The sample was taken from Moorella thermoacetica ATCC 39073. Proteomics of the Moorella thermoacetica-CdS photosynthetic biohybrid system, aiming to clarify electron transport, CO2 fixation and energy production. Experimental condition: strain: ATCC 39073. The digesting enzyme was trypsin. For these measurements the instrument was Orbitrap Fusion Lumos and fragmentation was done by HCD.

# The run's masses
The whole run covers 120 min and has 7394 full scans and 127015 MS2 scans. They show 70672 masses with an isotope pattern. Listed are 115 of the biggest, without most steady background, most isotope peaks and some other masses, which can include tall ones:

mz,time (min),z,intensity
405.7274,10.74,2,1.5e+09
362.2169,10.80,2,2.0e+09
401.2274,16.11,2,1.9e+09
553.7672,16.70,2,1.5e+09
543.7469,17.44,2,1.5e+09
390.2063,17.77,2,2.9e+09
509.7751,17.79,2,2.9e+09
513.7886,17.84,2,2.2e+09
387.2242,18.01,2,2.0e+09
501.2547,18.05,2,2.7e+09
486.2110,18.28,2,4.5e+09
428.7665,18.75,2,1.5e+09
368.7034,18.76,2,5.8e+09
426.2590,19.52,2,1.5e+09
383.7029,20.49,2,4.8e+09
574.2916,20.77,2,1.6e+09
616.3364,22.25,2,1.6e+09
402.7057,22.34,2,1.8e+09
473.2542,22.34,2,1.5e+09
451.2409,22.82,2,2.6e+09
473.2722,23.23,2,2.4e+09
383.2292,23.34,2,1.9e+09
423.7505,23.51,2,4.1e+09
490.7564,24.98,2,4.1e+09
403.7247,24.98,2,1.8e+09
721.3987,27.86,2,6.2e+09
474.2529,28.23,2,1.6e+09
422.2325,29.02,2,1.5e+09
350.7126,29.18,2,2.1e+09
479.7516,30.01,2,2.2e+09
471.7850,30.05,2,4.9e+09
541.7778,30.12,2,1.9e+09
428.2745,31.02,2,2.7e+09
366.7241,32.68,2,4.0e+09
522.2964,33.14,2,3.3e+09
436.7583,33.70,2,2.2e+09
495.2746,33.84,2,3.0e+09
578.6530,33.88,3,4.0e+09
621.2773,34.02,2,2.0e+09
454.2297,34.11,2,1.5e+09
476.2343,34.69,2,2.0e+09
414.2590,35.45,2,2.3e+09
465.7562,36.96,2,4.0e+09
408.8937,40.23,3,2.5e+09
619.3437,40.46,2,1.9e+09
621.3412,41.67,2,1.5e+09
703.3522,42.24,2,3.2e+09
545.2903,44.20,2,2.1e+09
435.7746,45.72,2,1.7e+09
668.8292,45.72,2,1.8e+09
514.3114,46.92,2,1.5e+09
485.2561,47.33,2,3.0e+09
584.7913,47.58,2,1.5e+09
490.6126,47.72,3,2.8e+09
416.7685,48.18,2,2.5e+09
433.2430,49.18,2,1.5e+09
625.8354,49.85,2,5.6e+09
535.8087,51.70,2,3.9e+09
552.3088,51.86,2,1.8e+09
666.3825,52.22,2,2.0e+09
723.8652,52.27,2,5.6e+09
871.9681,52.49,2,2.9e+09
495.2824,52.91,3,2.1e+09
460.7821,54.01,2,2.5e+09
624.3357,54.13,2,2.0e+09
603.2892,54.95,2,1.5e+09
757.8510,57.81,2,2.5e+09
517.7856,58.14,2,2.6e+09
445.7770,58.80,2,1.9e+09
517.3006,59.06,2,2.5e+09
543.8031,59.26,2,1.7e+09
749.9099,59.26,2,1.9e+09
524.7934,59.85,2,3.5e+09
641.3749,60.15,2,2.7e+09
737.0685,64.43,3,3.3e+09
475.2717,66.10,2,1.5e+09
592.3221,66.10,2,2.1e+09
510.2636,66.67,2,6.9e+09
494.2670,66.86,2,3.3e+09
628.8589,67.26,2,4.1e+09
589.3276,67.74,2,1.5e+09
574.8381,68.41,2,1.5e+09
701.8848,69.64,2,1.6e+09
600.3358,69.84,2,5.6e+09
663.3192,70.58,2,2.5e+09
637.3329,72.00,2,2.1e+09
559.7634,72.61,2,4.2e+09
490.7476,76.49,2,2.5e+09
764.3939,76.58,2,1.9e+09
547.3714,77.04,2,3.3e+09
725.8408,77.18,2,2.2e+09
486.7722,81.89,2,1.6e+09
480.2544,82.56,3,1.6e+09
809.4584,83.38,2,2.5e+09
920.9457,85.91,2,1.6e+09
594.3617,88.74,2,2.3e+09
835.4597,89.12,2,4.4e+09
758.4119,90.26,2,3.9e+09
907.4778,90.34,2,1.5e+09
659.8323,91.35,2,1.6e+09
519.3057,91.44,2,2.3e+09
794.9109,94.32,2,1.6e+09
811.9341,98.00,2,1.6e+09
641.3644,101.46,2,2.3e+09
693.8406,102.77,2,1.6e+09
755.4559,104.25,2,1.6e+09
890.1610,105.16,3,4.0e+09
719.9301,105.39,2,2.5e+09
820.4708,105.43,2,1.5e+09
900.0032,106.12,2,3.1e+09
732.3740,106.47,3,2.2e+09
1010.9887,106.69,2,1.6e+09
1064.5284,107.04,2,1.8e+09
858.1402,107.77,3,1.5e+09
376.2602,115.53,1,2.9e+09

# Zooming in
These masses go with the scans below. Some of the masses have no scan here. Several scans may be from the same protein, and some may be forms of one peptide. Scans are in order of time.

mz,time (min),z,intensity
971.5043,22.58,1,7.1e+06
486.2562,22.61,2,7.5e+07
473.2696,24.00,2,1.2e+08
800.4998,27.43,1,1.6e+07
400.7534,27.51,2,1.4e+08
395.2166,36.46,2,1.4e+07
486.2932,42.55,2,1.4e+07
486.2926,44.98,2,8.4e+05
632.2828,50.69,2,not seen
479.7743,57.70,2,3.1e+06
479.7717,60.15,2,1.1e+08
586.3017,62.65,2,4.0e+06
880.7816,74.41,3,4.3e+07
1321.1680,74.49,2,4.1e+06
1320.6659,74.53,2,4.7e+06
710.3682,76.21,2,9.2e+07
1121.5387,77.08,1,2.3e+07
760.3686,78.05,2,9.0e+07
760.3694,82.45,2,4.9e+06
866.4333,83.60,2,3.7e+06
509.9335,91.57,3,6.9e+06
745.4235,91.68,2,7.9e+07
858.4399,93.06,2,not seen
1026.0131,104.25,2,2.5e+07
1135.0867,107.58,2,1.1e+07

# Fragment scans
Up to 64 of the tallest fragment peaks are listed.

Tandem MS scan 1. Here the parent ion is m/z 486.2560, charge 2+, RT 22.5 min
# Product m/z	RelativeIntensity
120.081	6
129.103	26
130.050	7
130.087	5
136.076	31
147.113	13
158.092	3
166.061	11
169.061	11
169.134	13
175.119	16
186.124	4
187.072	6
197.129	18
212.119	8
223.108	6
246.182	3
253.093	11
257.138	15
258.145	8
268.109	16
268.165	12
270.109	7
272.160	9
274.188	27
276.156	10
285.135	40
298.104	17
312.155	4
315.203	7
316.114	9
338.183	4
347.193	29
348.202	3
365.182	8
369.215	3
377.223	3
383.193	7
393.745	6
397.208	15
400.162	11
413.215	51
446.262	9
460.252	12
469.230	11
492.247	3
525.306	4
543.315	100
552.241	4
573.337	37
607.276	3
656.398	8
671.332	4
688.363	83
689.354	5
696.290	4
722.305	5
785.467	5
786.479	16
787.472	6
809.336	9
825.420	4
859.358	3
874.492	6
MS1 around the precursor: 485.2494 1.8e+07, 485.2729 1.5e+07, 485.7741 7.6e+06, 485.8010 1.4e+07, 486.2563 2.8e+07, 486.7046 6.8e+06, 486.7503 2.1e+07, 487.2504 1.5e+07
Identified fragments:
- 147.113: y(1)
- 276.156: y(2)
- 347.193: y(3)
- 446.262: y(4)
- 543.315: y(5)
- 272.160: y(5)^2+
- 656.398: y(6)
- 187.072: b(2)
- 316.114: b(3)
- 129.103: y(1)-H2O
- 130.087: y(1)-NH3
- 258.145: y(2)-H2O
- 525.306: y(5)-H2O
- 169.061: b(2)-H2O
- 298.104: b(3)-H2O
- 268.165: int. PVA
- 397.208: int. GEIP
Call: EGEIPVAEK (0.99)
Source protein: Methionine--tRNA ligase (metG, Q2RMF2)
Likely also present: FHDLGEVR (2+, m/z 486.75): y(1) 175.119, y(2) 274.188, b(2) 285.135, b(3) 400.162, y(4) 460.252, y(5) 573.337, y(6) 688.363, y(7) 825.420

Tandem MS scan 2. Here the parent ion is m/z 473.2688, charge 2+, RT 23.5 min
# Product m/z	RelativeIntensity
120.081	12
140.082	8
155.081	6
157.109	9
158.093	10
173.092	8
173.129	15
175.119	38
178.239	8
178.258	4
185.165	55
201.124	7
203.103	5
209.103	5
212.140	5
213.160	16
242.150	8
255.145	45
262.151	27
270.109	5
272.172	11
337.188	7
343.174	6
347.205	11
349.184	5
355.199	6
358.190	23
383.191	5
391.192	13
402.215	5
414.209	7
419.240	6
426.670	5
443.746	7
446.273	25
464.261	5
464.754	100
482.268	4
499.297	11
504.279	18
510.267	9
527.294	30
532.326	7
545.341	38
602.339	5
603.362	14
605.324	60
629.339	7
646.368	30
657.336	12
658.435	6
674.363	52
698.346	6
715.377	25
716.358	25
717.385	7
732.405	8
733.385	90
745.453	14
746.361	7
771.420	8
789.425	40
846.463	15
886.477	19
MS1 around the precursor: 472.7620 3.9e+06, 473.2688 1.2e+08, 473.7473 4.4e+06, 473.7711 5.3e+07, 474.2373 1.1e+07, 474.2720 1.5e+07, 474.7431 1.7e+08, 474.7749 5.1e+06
Identified fragments:
- 175.119: y(1)
- 272.172: y(2)
- 419.240: y(3)
- 532.326: y(4)
- 603.362: y(5)
- 732.405: y(6)
- 789.425: y(7)
- 343.174: b(3)
- 414.209: b(4)
- 527.294: b(5)
- 674.363: b(6)
- 771.420: b(7)
- 157.109: y(1)-H2O
- 158.093: y(1)-NH3
- 255.145: y(2)-NH3
- 402.215: y(3)-NH3
- 715.377: y(6)-NH3
- 358.190: y(6)-NH3^2+
- 510.267: b(5)-NH3
- 657.336: b(6)-NH3
- 499.297: a(5)
- 646.368: a(6)
- 464.261: precursor-H2O^2+
- 464.754: precursor-NH3^2+
- 120.081: F immonium
Call: RGEALFPR (0.99)
Source protein: Methionine--tRNA ligase (metG, Q2RMF2)

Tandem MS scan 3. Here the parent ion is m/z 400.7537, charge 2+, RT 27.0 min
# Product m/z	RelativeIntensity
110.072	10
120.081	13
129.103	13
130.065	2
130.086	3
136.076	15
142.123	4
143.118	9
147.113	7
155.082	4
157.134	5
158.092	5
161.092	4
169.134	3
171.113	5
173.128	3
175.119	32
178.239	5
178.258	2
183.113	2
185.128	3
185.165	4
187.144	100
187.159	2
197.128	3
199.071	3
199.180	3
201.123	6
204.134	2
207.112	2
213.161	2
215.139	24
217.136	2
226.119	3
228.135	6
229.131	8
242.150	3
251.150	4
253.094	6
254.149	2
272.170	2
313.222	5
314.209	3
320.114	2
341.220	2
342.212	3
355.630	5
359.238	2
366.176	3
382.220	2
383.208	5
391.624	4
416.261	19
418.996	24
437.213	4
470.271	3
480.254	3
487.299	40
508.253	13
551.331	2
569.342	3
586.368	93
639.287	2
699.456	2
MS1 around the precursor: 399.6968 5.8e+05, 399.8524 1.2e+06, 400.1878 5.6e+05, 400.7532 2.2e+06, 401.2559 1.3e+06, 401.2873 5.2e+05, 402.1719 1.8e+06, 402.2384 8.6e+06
Identified fragments:
- 175.119: y(1)
- 359.238: y(3)
- 416.261: y(4)
- 487.299: y(5)
- 586.368: y(6)
- 699.456: y(7)
- 215.139: b(2)
- 314.209: b(3)
- 158.092: y(1)-NH3
- 229.131: y(2)-NH3
- 342.212: y(3)-NH3
- 470.271: y(5)-NH3
- 569.342: y(6)-NH3
- 197.128: b(2)-H2O
- 187.144: a(2)
- 143.118: int. VA-CO
- 157.134: int. IA-CO
- 171.113: int. VA
- 185.128: int. IA
- 185.165: int. IV-CO
- 213.161: int. IV
- 228.135: int. VAG
- 242.150: int. AGI
- 341.220: int. IVAG
Call: TIVAGIAR (0.99)
Source protein: Methionine--tRNA ligase (metG, Q2RMF2)

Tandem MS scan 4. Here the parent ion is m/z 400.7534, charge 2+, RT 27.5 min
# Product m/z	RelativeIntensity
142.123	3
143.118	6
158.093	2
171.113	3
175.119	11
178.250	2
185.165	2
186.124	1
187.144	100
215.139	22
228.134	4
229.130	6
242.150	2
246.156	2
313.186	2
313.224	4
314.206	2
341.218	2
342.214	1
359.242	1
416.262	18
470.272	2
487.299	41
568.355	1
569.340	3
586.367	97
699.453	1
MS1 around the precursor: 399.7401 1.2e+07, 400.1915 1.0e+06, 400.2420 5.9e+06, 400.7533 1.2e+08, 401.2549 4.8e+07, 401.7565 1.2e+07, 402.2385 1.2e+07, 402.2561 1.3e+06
The same precursor as scan 3 and at about the same time. Recurring here: that scan's b(2), b(3), y(1), y(3), y(4), y(5), y(6) and y(7).
Identified fragments:
- 175.119: y(1)
- 246.156: y(2)
- 359.242: y(3)
- 416.262: y(4)
- 487.299: y(5)
- 586.367: y(6)
- 699.453: y(7)
- 215.139: b(2)
- 314.206: b(3)
- 158.093: y(1)-NH3
- 229.130: y(2)-NH3
- 342.214: y(3)-NH3
- 470.272: y(5)-NH3
- 569.340: y(6)-NH3
- 187.144: a(2)
- 143.118: int. VA-CO
- 171.113: int. VA
- 228.134: int. VAG
- 242.150: int. AGI
- 313.186: int. AGIA
- 341.218: int. IVAG
Call: TIVAGIAR (0.99)
Source protein: Methionine--tRNA ligase (metG, Q2RMF2)

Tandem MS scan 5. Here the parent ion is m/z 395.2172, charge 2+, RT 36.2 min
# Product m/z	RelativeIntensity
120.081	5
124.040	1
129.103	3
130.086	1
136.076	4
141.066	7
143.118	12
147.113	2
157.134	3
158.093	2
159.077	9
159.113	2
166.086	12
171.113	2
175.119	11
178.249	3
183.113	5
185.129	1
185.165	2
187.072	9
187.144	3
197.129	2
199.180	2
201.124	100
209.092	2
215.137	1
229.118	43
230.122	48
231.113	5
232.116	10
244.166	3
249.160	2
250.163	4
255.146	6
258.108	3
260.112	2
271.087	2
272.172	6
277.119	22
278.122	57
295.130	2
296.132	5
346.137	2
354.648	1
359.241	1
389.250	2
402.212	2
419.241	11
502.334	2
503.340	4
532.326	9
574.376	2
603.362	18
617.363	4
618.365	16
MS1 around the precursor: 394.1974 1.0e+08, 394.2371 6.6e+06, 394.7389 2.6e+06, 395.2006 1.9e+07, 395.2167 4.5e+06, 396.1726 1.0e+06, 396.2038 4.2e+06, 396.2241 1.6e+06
Compared with scan 2, the neutral mass is about 156.10 Da lighter. Shared peaks include scan 2's y(1), y(2), y(3), y(4) and y(5). Moved by the same mass: that scan's b(3) to 187.072 (b(2) here), b(4) to 258.108 (b(3) here).
Identified fragments:
- 175.119: y(1)
- 272.172: y(2)
- 419.241: y(3)
- 532.326: y(4)
- 603.362: y(5)
- 187.072: b(2)
- 258.108: b(3)
- 158.093: y(1)-NH3
- 255.146: y(2)-NH3
- 402.212: y(3)-NH3
- 159.077: a(2)
- 120.081: F immonium
Call: GEALFPR (0.99)
Source protein: Methionine--tRNA ligase (metG, Q2RMF2)

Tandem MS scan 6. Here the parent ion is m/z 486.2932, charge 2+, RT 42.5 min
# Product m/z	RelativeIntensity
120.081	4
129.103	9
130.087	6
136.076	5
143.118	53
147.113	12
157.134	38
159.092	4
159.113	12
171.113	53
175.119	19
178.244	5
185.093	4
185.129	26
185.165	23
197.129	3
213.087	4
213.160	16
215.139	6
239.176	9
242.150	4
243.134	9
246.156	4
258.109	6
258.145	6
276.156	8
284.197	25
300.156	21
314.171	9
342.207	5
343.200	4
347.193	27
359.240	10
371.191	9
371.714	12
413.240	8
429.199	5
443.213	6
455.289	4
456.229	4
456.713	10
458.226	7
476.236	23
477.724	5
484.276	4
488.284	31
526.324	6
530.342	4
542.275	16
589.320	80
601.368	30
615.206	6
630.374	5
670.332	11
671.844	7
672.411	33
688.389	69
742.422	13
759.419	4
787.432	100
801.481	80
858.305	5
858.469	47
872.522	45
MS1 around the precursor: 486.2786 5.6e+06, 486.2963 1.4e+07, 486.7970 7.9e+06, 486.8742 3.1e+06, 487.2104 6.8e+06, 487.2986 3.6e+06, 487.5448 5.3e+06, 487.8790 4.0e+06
Identified fragments:
- 147.113: y(1)
- 276.156: y(2)
- 347.193: y(3)
- 476.236: y(4)
- 589.320: y(5)
- 688.389: y(6)
- 171.113: b(2)
- 284.197: b(3)
- 129.103: y(1)-H2O
- 130.087: y(1)-NH3
- 258.145: y(2)-H2O
- 458.226: y(4)-H2O
- 143.118: a(2)
- 157.134: int. AL-CO
- 185.129: int. AL
- 185.165: int. LV-CO
- 213.160: int. LV
- 215.139: int. LE-CO
- 243.134: int. LE
- 314.171: int. LEA
- 413.240: int. VLEA
- 443.213: int. LEAE
- 455.289: int. LVLE
Call: VALVLEAEK (0.99)
Source protein: Methionine--tRNA ligase (metG, Q2RMF2)

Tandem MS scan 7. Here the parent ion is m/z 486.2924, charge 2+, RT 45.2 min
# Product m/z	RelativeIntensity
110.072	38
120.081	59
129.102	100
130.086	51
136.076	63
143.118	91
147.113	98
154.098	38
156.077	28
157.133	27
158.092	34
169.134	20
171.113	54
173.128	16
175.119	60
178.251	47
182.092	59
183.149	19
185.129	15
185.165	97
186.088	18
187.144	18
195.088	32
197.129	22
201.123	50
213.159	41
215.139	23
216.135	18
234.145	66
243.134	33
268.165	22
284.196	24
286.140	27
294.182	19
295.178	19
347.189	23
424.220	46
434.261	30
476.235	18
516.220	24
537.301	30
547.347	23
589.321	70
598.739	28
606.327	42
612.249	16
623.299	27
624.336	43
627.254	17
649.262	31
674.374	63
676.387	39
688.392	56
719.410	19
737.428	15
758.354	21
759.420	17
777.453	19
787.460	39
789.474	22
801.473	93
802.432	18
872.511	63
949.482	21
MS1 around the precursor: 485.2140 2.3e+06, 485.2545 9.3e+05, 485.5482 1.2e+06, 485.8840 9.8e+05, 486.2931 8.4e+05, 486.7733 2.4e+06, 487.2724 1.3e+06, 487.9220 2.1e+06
Same precursor as scan 6, but 3 min later. The peaks in common include scan 6's b(2), b(3), y(1), y(3), y(4), y(5) and y(6).
Identified fragments:
- 147.113: y(1)
- 347.189: y(3)
- 476.235: y(4)
- 589.321: y(5)
- 688.392: y(6)
- 801.473: y(7)
- 872.511: y(8)
- 171.113: b(2)
- 284.196: b(3)
- 129.102: y(1)-H2O
- 130.086: y(1)-NH3
- 143.118: a(2)
Call: VALVLEAEK (0.99)
Source protein: Methionine--tRNA ligase (metG, Q2RMF2)

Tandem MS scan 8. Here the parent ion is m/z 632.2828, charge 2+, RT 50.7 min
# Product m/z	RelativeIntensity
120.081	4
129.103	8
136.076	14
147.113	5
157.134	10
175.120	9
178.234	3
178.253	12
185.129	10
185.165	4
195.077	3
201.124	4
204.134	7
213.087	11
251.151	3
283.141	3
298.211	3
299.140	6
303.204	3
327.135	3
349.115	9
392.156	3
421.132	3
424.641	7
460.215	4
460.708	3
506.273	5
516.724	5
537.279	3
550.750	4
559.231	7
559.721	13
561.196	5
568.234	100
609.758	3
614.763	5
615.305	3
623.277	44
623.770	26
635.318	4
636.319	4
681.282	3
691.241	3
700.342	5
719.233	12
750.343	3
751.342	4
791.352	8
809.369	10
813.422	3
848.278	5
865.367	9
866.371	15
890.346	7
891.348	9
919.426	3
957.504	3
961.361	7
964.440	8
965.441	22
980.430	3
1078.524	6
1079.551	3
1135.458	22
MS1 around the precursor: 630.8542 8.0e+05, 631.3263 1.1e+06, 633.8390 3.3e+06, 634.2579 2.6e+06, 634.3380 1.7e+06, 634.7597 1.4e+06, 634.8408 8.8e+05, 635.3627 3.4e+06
Identified fragments:
- 147.113: y(1)
- 204.134: y(2)
- 303.204: y(3)
- 809.369: y(7)
- 550.750: y(9)^2+
- 327.135: b(2)
- 719.233: b(5)
- 848.278: b(6)
- 961.361: b(7)
- 129.103: y(1)-H2O
- 791.352: y(7)-H2O
- 919.426: y(8)-H2O
- 460.215: y(8)-H2O^2+
- 460.708: y(8)-NH3^2+
- 299.140: a(2)
- 691.241: a(5)
- 623.277: precursor-H2O^2+
- 623.770: precursor-NH3^2+
- 136.076: Y immonium
Call: YYQPEELVGK + a calcium ion in place of two protons (+37.947 Da) (site open) (0.90)
Source protein: Methionine--tRNA ligase (metG, Q2RMF2)

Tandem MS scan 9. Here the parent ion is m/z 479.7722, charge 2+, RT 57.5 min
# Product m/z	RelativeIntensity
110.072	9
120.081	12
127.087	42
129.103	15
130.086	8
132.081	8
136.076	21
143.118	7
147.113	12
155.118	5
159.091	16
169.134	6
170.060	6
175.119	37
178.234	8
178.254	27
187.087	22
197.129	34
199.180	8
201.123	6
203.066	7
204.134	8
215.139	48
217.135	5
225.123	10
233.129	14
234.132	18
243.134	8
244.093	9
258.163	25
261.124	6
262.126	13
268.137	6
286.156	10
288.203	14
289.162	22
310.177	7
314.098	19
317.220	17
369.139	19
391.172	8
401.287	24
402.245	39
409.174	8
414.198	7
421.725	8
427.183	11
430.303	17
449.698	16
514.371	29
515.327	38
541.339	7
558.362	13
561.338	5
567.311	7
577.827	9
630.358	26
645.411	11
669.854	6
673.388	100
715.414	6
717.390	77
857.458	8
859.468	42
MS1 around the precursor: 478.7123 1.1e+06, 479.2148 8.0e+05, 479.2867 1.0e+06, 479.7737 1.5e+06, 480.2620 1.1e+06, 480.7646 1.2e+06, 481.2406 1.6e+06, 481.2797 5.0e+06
Identified fragments:
- 147.113: y(1)
- 317.220: y(3)
- 430.303: y(4)
- 558.362: y(5)
- 673.388: y(6)
- 859.468: y(7)
- 286.156: b(2)
- 129.103: y(1)-H2O
- 130.086: y(1)-NH3
- 541.339: y(5)-NH3
- 421.725: y(7)-NH3^2+
- 258.163: a(2)
- 414.198: int. DQLG
- 159.091: W immonium
Call: VWDQLGLK (0.99)
Source protein: Methionine--tRNA ligase (metG, Q2RMF2)

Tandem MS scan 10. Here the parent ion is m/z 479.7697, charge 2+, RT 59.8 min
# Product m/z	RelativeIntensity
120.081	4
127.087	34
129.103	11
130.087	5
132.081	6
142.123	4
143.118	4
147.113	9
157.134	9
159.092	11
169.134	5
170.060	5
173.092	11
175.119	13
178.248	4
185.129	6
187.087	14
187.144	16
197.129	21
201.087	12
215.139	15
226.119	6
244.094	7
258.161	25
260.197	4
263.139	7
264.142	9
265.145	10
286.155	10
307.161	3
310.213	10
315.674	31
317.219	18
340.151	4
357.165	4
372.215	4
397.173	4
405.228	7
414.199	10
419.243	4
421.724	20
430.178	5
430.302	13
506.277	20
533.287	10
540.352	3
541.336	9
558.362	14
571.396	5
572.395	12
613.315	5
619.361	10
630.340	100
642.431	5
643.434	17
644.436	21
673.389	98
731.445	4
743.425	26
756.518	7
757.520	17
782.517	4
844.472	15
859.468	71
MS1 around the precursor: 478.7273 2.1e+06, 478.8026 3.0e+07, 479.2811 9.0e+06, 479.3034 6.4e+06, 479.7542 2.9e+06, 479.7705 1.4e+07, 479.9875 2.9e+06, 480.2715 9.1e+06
Same precursor as scan 9, but 2 min later. Recurring here: scan 9's b(2), y(1), y(3), y(4), y(5), y(6) and y(7).
Identified fragments:
- 147.113: y(1)
- 260.197: y(2)
- 317.219: y(3)
- 430.302: y(4)
- 558.362: y(5)
- 673.389: y(6)
- 859.468: y(7)
- 286.155: b(2)
- 129.103: y(1)-H2O
- 130.087: y(1)-NH3
- 541.336: y(5)-NH3
- 421.724: y(7)-NH3^2+
- 258.161: a(2)
- 414.199: int. DQLG
- 159.092: W immonium
Call: VWDQLGLK (0.99)
Source protein: Methionine--tRNA ligase (metG, Q2RMF2)
Likely also present: LTLPQMVR (2+, m/z 479.28): y(1) 175.119, b(2) 215.139, y(3) 405.228, y(4) 533.287, y(5) 630.340, y(6) 743.425, y(7) 844.472

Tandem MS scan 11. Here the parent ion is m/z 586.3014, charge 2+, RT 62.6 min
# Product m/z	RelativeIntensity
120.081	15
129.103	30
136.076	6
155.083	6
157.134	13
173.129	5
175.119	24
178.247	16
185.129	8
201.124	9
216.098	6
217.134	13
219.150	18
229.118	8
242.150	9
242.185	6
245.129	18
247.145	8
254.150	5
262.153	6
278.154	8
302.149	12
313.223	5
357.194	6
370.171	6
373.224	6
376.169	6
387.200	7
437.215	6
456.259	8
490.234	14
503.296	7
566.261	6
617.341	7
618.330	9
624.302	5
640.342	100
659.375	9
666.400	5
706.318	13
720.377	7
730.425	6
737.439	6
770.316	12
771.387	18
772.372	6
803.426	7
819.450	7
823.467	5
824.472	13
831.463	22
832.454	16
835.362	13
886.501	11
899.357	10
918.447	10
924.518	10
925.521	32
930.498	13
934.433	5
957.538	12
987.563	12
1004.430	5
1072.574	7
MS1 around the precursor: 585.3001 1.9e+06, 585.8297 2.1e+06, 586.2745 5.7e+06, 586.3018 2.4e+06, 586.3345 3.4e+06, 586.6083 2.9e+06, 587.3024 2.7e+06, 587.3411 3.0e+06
Identified fragments:
- 175.119: y(1)
- 387.200: y(3)
- 640.342: y(6)
- 771.387: y(7)
- 918.447: y(8)
- 254.150: b(3)
- 370.171: y(3)-NH3
- 129.103: a(2)
- 302.149: int. GPF
- 376.169: int. PFM
- 120.081: F immonium
Call: VGPFMPGVPDR (0.99)
Source protein: Methionine--tRNA ligase (metG, Q2RMF2)

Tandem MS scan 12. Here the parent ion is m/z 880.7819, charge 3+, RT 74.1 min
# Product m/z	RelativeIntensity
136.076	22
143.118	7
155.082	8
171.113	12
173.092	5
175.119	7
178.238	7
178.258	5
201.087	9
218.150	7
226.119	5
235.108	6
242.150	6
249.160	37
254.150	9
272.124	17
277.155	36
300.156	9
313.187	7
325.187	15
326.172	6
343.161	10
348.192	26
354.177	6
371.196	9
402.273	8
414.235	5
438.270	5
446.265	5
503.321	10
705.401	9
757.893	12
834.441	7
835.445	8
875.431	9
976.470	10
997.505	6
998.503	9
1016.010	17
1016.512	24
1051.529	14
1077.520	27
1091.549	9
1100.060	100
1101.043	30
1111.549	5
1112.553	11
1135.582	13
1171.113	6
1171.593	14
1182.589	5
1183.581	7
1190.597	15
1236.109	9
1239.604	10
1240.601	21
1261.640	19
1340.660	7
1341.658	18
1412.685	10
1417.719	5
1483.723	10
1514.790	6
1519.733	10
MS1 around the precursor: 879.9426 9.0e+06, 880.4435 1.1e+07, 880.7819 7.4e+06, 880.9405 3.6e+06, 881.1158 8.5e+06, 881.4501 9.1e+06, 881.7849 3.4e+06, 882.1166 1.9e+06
Identified fragments:
- 175.119: y(1)
- 1519.733: y(13)
- 1016.010: y(19)^2+
- 1051.529: y(20)^2+
- 1100.060: y(21)^2+
- 1135.582: y(22)^2+
- 1171.113: y(23)^2+
- 171.113: b(2)
- 300.156: b(3)
- 371.196: b(4)
- 1091.549: y(21)-NH3^2+
- 143.118: a(2)
- 226.119: int. PAG
- 242.150: int. AVA
- 272.124: int. AEA
- 343.161: int. AEAA
- 354.177: int. PAGGA
- 1016.512: y(19)^2+ M+1
Call: VAEAAPAGGAVARPGEEEITIEEFAR (0.90)
Source protein: Methionine--tRNA ligase (metG, Q2RMF2)

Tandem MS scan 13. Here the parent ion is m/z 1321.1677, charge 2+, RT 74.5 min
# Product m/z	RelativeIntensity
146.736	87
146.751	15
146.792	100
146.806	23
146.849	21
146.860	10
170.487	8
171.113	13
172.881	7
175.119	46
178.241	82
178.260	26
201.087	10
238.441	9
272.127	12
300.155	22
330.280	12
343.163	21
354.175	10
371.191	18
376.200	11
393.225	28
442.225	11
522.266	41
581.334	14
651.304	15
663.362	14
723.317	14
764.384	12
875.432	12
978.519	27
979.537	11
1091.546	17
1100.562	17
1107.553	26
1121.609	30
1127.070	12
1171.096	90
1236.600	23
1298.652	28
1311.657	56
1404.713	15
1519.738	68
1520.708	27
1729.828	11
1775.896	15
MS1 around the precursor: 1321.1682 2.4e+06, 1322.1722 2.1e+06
Identified fragments:
- 175.119: y(1)
- 393.225: y(3)
- 522.266: y(4)
- 651.304: y(5)
- 764.384: y(6)
- 978.519: y(8)
- 1107.553: y(9)
- 1236.600: y(10)
- 1519.738: y(13)
- 1171.096: y(23)^2+
- 171.113: b(2)
- 300.155: b(3)
- 371.191: b(4)
- 442.225: b(5)
- 1121.609: b(13)
- 1404.713: b(16)
- 1775.896: b(19)
- 376.200: y(3)-NH3
- 1729.828: y(15)-NH3
- 1091.546: y(21)-NH3^2+
- 1127.070: y(22)-NH3^2+
- 1311.657: precursor-H2O^2+
- 201.087: int. AE
- 343.163: int. AEAA
- 354.175: int. PAGGA
Call: VAEAAPAGGAVARPGEEEITIEEFAR via the M+1 peak (0.99)
Source protein: Methionine--tRNA ligase (metG, Q2RMF2)

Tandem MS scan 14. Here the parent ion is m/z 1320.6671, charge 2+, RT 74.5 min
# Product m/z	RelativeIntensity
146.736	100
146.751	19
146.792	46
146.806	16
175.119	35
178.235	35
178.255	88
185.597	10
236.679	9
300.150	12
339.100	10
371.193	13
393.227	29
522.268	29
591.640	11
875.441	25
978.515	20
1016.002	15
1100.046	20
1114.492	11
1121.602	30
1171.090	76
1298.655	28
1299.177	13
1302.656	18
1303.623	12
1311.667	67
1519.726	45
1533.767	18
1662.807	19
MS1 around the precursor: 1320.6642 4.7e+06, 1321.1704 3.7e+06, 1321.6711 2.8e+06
Same neutral mass as scan 12, in a different charge state and at about the same time. The peaks in common include that scan's b(3), b(4), y(1), y(13), y(19)^2+, y(21)^2+ and y(23)^2+.
Identified fragments:
- 175.119: y(1)
- 393.227: y(3)
- 522.268: y(4)
- 978.515: y(8)
- 1519.726: y(13)
- 1016.002: y(19)^2+
- 1100.046: y(21)^2+
- 1171.090: y(23)^2+
- 300.150: b(3)
- 371.193: b(4)
- 1121.602: b(13)
- 1533.767: b(17)
- 1662.807: b(18)
- 1311.667: precursor-H2O^2+
Call: VAEAAPAGGAVARPGEEEITIEEFAR (0.90)
Source protein: Methionine--tRNA ligase (metG, Q2RMF2)

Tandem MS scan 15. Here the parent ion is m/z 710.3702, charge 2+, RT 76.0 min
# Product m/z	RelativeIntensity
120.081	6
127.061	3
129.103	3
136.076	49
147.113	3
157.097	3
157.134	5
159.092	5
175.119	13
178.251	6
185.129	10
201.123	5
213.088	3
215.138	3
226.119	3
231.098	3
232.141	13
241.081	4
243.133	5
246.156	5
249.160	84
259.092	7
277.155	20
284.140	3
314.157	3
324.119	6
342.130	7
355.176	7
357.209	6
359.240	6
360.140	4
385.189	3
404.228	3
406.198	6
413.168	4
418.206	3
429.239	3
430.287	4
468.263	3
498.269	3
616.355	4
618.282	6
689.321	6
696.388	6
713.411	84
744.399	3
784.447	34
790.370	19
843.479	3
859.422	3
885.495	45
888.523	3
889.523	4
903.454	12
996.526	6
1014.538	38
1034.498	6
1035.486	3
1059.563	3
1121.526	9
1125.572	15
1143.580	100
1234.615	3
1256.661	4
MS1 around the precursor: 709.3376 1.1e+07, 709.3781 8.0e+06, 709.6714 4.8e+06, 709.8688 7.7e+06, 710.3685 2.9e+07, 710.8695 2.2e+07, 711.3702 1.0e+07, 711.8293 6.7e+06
Identified fragments:
- 175.119: y(1)
- 246.156: y(2)
- 359.240: y(3)
- 616.355: y(5)
- 713.411: y(6)
- 357.209: y(6)^2+
- 784.447: y(7)
- 885.495: y(8)
- 1014.538: y(9)
- 1143.580: y(10)
- 1256.661: y(11)
- 277.155: b(2)
- 406.198: b(3)
- 696.388: y(6)-NH3
- 996.526: y(9)-H2O
- 1125.572: y(10)-H2O
- 618.282: b(5)-H2O
- 689.321: b(6)-H2O
- 249.160: a(2)
- 213.088: int. ET-H2O
- 215.138: int. IE-CO
- 231.098: int. ET
- 241.081: int. EE-H2O
- 243.133: int. IE
- 259.092: int. EE
- 284.140: int. PW
- 342.130: int. EET-H2O
- 355.176: int. APW
- 360.140: int. EET
- 468.263: int. PWAL
- 136.076: Y immonium
- 159.092: W immonium
Call: YIEETAPWALAR (0.99)
Source protein: Methionine--tRNA ligase (metG, Q2RMF2)
Likely also present: IALSMITAAEADGR (2+, m/z 709.86): b(2) 185.129, y(2) 232.141, y(4) 418.206, y(8) 790.370, y(9) 903.454, y(10) 1034.498, y(11) 1121.526, y(12) 1234.615

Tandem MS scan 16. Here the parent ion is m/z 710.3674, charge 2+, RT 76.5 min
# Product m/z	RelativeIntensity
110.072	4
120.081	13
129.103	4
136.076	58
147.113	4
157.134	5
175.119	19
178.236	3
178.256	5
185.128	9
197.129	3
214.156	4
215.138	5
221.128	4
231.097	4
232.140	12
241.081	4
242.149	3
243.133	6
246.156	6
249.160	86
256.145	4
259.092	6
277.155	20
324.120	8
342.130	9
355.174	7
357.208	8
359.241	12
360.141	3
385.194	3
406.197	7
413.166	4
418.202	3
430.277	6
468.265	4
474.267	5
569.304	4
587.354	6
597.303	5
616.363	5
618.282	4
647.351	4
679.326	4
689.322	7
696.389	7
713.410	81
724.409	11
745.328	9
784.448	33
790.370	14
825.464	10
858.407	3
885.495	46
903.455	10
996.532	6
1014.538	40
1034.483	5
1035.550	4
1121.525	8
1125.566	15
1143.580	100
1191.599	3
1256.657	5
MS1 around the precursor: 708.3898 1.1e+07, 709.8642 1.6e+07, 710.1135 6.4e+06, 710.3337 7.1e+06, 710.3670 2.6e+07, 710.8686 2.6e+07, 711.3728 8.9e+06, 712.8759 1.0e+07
The same precursor as scan 15 and at about the same time. Recurring here: scan 15's y(5), y(6), y(6)^2+, y(7), y(8), y(9), y(10) and y(11).
Identified fragments:
- 175.119: y(1)
- 246.156: y(2)
- 359.241: y(3)
- 430.277: y(4)
- 616.363: y(5)
- 713.410: y(6)
- 357.208: y(6)^2+
- 784.448: y(7)
- 885.495: y(8)
- 1014.538: y(9)
- 1143.580: y(10)
- 1256.657: y(11)
- 277.155: b(2)
- 406.197: b(3)
- 696.389: y(6)-NH3
- 996.532: y(9)-H2O
- 1125.566: y(10)-H2O
- 618.282: b(5)-H2O
- 249.160: a(2)
- 215.138: int. IE-CO
- 231.097: int. ET
- 241.081: int. EE-H2O
- 243.133: int. IE
- 259.092: int. EE
- 342.130: int. EET-H2O
- 355.174: int. APW
- 360.141: int. EET
- 136.076: Y immonium
Call: YIEETAPWALAR (0.99)
Source protein: Methionine--tRNA ligase (metG, Q2RMF2)
Likely also present: IALSMITAAEADGR (2+, m/z 709.86): b(2) 185.128, y(2) 232.140, y(4) 418.202, y(7) 689.322, y(8) 790.370, y(9) 903.455, y(11) 1121.525

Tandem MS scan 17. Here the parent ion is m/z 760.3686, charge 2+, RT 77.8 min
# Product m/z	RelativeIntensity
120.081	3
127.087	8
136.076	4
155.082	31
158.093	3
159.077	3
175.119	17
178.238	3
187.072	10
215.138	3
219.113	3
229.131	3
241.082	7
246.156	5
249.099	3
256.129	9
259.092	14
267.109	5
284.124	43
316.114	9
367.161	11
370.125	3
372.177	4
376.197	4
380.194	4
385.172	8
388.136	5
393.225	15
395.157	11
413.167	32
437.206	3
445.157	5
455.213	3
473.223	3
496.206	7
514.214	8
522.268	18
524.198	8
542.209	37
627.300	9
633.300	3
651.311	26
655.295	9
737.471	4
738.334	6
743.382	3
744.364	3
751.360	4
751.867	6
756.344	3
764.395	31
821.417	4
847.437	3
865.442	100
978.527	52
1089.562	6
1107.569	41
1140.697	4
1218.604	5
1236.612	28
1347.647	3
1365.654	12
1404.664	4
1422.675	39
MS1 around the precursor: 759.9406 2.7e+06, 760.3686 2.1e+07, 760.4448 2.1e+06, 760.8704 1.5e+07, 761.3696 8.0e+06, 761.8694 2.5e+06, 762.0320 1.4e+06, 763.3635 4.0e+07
Against scan 14, this peptide measures about 1120.60 Da lighter. The peaks in common include scan 14's y(1), y(3), y(4) and y(8). Moved by the same mass: that scan's b(17) to 413.167 (b(4) here), b(18) to 542.209 (b(5) here).
Identified fragments:
- 175.119: y(1)
- 246.156: y(2)
- 393.225: y(3)
- 522.268: y(4)
- 651.311: y(5)
- 764.395: y(6)
- 865.442: y(7)
- 978.527: y(8)
- 1107.569: y(9)
- 1236.612: y(10)
- 1365.654: y(11)
- 1422.675: y(12)
- 155.082: b(2)
- 284.124: b(3)
- 413.167: b(4)
- 542.209: b(5)
- 655.295: b(6)
- 756.344: b(7)
- 158.093: y(1)-NH3
- 229.131: y(2)-NH3
- 376.197: y(3)-NH3
- 633.300: y(5)-H2O
- 847.437: y(7)-H2O
- 1089.562: y(9)-H2O
- 1218.604: y(10)-H2O
- 1347.647: y(11)-H2O
- 1404.664: y(12)-H2O
- 395.157: b(4)-H2O
- 524.198: b(5)-H2O
- 738.334: b(7)-H2O
- 127.087: a(2)
- 256.129: a(3)
- 385.172: a(4)
- 514.214: a(5)
- 627.300: a(6)
- 751.360: precursor-H2O^2+
- 159.077: int. GE-CO
- 187.072: int. GE
- 215.138: int. IT
- 219.113: int. FA
- 241.082: int. EE-H2O
- 259.092: int. EE
- 316.114: int. GEE
- 370.125: int. EEE-H2O
- 372.177: int. EEI
- 388.136: int. EEE
- 445.157: int. GEEE
- 473.223: int. EEIT
- 120.081: F immonium
- 751.867: precursor-H2O^2+ M+1
Call: PGEEEITIEEFAR (0.99)
Source protein: Methionine--tRNA ligase (metG, Q2RMF2)

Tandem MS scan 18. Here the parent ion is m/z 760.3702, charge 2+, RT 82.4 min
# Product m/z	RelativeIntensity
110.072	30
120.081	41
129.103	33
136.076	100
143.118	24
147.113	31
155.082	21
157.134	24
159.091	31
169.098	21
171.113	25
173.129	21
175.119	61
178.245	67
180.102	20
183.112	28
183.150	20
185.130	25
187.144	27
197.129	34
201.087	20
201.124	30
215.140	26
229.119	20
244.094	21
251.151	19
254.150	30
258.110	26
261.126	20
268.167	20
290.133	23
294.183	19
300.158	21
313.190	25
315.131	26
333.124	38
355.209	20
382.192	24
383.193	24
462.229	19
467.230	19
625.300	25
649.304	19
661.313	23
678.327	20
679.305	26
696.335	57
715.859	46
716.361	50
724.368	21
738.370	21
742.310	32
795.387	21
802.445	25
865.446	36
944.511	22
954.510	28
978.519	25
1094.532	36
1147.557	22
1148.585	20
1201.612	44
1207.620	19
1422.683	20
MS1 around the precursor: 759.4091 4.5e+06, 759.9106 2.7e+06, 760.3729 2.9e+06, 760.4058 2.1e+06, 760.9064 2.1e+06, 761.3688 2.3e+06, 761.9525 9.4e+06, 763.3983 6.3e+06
The same precursor as scan 17, but 5 min later. The peaks in common include that scan's b(2), y(1), y(7), y(8) and y(12).
Identified fragments:
- 175.119: y(1)
- 865.446: y(7)
- 978.519: y(8)
- 1422.683: y(12)
- 155.082: b(2)
- 120.081: F immonium
Call: PGEEEITIEEFAR (0.55)
Source protein: Methionine--tRNA ligase (metG, Q2RMF2), if the peptide is right

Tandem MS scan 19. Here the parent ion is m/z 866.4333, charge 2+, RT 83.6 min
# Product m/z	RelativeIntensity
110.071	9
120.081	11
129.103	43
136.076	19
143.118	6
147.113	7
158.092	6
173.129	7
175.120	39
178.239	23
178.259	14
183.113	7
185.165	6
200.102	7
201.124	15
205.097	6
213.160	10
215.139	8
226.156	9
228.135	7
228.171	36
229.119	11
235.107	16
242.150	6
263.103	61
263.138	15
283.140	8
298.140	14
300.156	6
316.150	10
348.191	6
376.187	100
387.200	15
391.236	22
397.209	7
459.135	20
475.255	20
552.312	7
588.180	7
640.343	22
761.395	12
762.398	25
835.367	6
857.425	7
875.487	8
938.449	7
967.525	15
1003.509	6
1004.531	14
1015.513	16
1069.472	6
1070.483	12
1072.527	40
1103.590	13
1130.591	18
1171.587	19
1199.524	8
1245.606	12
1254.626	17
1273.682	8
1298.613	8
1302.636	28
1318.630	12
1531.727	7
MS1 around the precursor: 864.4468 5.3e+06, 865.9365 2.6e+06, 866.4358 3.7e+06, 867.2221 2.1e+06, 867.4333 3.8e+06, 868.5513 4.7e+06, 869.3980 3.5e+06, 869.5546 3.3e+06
Relative to scan 11, the neutral mass is about 560.26 Da heavier. The peaks in common include that scan's y(1), y(3) and y(6).
Identified fragments:
- 175.120: y(1)
- 387.200: y(3)
- 640.343: y(6)
- 1015.513: y(9)
- 1072.527: y(10)
- 1171.587: y(11)
- 1318.630: y(12)
- 200.102: b(2)
- 158.092: y(1)-NH3
- 1254.626: y(12)-CH4SO
- 283.140: b(3)-H2O
- 397.209: b(4)-NH3
- 857.425: precursor-H2O^2+
- 120.081: F immonium
Call: QATIM[Oxidation]VGPFMPGVPDR (0.99)
Source protein: Methionine--tRNA ligase (metG, Q2RMF2)

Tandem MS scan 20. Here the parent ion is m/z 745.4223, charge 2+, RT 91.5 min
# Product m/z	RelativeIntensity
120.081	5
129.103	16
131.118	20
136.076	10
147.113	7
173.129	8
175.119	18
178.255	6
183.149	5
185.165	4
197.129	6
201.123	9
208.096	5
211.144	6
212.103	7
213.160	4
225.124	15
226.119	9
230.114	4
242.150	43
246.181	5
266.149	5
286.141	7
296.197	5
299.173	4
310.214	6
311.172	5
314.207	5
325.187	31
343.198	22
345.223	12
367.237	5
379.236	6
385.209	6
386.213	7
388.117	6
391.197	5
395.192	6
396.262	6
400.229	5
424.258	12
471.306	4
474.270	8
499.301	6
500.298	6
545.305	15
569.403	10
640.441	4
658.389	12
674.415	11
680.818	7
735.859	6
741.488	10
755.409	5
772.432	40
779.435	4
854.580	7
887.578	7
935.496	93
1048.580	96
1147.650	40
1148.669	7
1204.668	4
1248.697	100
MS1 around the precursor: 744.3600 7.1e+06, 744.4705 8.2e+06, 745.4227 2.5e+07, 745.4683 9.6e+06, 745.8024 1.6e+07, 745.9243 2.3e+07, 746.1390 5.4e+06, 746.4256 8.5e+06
Identified fragments:
- 175.119: y(1)
- 345.223: y(3)
- 474.270: y(4)
- 545.305: y(5)
- 658.389: y(6)
- 772.432: y(7)
- 935.496: y(8)
- 1048.580: y(9)
- 1147.650: y(10)
- 1248.697: y(11)
- 242.150: b(2)
- 343.198: b(3)
- 755.409: y(7)-NH3
- 225.124: b(2)-NH3
- 325.187: b(3)-H2O
- 424.258: b(4)-H2O
- 173.129: int. TV-CO
- 185.165: int. VL-CO
- 201.123: int. TV
- 212.103: int. QT-H2O
- 213.160: int. VL
- 230.114: int. QT
- 296.197: int. TVL-H2O
- 299.173: int. NLA
- 314.207: int. TVL
- 385.209: int. LAEA
- 391.197: int. LYN
- 136.076: Y immonium
Call: LQTVLYNLAEAVR (0.99)
Source protein: Methionine--tRNA ligase (metG, Q2RMF2)

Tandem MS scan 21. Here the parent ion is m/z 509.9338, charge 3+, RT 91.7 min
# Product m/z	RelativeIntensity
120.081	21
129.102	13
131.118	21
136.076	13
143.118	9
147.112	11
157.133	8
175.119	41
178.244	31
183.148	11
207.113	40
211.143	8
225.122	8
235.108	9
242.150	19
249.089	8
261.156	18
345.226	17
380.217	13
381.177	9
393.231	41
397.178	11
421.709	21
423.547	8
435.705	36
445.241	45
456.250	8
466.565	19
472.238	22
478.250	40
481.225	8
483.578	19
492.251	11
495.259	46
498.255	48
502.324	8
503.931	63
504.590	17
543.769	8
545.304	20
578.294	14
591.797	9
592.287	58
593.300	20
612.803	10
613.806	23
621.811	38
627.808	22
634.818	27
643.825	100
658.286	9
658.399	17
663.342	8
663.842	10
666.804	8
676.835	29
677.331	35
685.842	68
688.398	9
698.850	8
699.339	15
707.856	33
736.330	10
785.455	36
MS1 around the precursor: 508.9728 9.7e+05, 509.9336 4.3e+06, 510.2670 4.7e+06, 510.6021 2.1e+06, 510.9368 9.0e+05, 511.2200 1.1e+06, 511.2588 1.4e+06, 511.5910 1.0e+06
Identified fragments: none made
Call: unassigned

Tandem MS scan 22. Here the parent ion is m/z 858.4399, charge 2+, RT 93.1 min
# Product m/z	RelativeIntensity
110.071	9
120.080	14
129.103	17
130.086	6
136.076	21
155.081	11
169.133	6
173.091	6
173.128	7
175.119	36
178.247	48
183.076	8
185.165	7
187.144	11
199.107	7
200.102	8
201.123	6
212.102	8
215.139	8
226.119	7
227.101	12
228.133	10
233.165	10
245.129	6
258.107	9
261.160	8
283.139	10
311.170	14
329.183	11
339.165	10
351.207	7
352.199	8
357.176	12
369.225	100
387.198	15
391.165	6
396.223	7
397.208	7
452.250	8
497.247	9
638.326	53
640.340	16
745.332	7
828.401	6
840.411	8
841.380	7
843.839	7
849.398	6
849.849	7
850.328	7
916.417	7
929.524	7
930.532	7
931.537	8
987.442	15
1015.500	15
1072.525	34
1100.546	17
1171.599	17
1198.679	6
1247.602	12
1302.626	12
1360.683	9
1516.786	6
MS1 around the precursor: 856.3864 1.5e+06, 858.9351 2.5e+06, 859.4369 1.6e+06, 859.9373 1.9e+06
Relative to scan 19, this peptide measures about 15.99 Da lighter. Shared peaks include that scan's b(2), y(1), y(3), y(6), y(9), y(10) and y(11). Shifted by that mass: scan 19's y(12) to 1302.626.
Identified fragments:
- 175.119: y(1)
- 387.198: y(3)
- 640.340: y(6)
- 1015.500: y(9)
- 1072.525: y(10)
- 1171.599: y(11)
- 1302.626: y(12)
- 1516.786: y(14)
- 200.102: b(2)
- 183.076: b(2)-NH3
- 283.139: b(3)-H2O
- 396.223: b(4)-H2O
- 397.208: b(4)-NH3
- 120.080: F immonium
Call: QATIMVGPFMPGVPDR (0.90)
Source protein: Methionine--tRNA ligase (metG, Q2RMF2)
Likely also present: EAGVLFIAYDPGDPPR (2+, m/z 858.94): b(3) 258.107, b(4) 357.176, y(3) 369.225, y(6) 638.326, y(8) 916.417, y(11) 1247.602, y(12) 1360.683

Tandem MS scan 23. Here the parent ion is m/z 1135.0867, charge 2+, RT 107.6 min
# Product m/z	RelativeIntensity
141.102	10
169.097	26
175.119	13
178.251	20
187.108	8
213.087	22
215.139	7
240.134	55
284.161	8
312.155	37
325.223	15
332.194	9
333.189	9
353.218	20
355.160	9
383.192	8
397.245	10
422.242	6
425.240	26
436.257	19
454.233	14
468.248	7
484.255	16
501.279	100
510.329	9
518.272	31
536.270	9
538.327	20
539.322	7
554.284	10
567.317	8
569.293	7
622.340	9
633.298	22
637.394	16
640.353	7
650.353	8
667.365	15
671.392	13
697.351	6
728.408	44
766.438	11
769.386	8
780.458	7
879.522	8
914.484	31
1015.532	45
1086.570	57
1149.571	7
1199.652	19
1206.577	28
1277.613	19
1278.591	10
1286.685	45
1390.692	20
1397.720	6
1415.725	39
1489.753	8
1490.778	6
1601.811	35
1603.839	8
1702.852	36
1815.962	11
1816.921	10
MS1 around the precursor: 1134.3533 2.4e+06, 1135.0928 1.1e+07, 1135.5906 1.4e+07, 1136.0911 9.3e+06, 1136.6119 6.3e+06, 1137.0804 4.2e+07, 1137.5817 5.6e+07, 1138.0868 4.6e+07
Identified fragments:
- 175.119: y(1)
- 333.189: y(3)
- 501.279: y(5)
- 728.408: y(8)
- 914.484: y(9)
- 1015.532: y(10)
- 1086.570: y(11)
- 1199.652: y(12)
- 1286.685: y(13)
- 1415.725: y(14)
- 1601.811: y(15)
- 1702.852: y(16)
- 312.155: b(3)
- 383.192: b(4)
- 454.233: b(5)
- 567.317: b(6)
- 484.255: y(5)-NH3
- 1397.720: y(14)-H2O
- 650.353: b(7)-H2O
- 187.108: a(2)
- 284.161: a(3)
- 539.322: a(6)
- 141.102: int. PA-CO
- 169.097: int. PA
- 215.139: int. LT
- 240.134: int. PAA
- 353.218: int. PAAL
Call: DVPAALTWESLATWGGIPAGTR (0.98)
Source protein: Methionine--tRNA ligase (metG, Q2RMF2)

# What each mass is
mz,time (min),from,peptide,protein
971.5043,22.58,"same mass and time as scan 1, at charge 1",EGEIPVAEK,metG
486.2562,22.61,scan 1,EGEIPVAEK,metG
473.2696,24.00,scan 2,RGEALFPR,metG
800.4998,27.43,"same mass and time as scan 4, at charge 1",TIVAGIAR,metG
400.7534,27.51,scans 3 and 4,TIVAGIAR,metG
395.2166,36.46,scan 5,GEALFPR,metG
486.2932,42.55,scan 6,VALVLEAEK,metG
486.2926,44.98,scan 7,VALVLEAEK,metG
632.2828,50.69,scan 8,YYQPEELVGK with a calcium ion in place of two protons (+37.947 Da) (unlocalised),metG
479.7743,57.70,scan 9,VWDQLGLK,metG
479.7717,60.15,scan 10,VWDQLGLK,metG
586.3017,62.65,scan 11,VGPFMPGVPDR,metG
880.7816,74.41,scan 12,VAEAAPAGGAVARPGEEEITIEEFAR,metG
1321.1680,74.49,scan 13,VAEAAPAGGAVARPGEEEITIEEFAR via the M+1 peak,metG
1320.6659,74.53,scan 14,VAEAAPAGGAVARPGEEEITIEEFAR,metG
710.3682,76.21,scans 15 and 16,YIEETAPWALAR,metG
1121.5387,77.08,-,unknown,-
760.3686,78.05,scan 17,PGEEEITIEEFAR,metG
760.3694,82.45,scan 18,PGEEEITIEEFAR (uncertain),"metG, if the peptide is right"
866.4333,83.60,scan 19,QATIM[Oxidation]VGPFMPGVPDR,metG
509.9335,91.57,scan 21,unknown,-
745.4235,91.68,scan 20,LQTVLYNLAEAVR,metG
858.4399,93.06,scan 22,QATIMVGPFMPGVPDR,metG
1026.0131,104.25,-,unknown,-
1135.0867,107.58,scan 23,DVPAALTWESLATWGGIPAGTR,metG

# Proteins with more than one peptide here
- Scans 1, 2, 3, 4, 5, 6, 7, 8, 9, 10, 11, 12, 13, 14, 15, 16, 17, 19, 20, 22 and 23: 14 peptides of Methionine--tRNA ligase (metG, Q2RMF2). These scans cover residues 422-433, 441-499, 502-509, 514-522, 529-554, 559-567 and 587-604 of its 651 residues. Scan 18 may belong here too.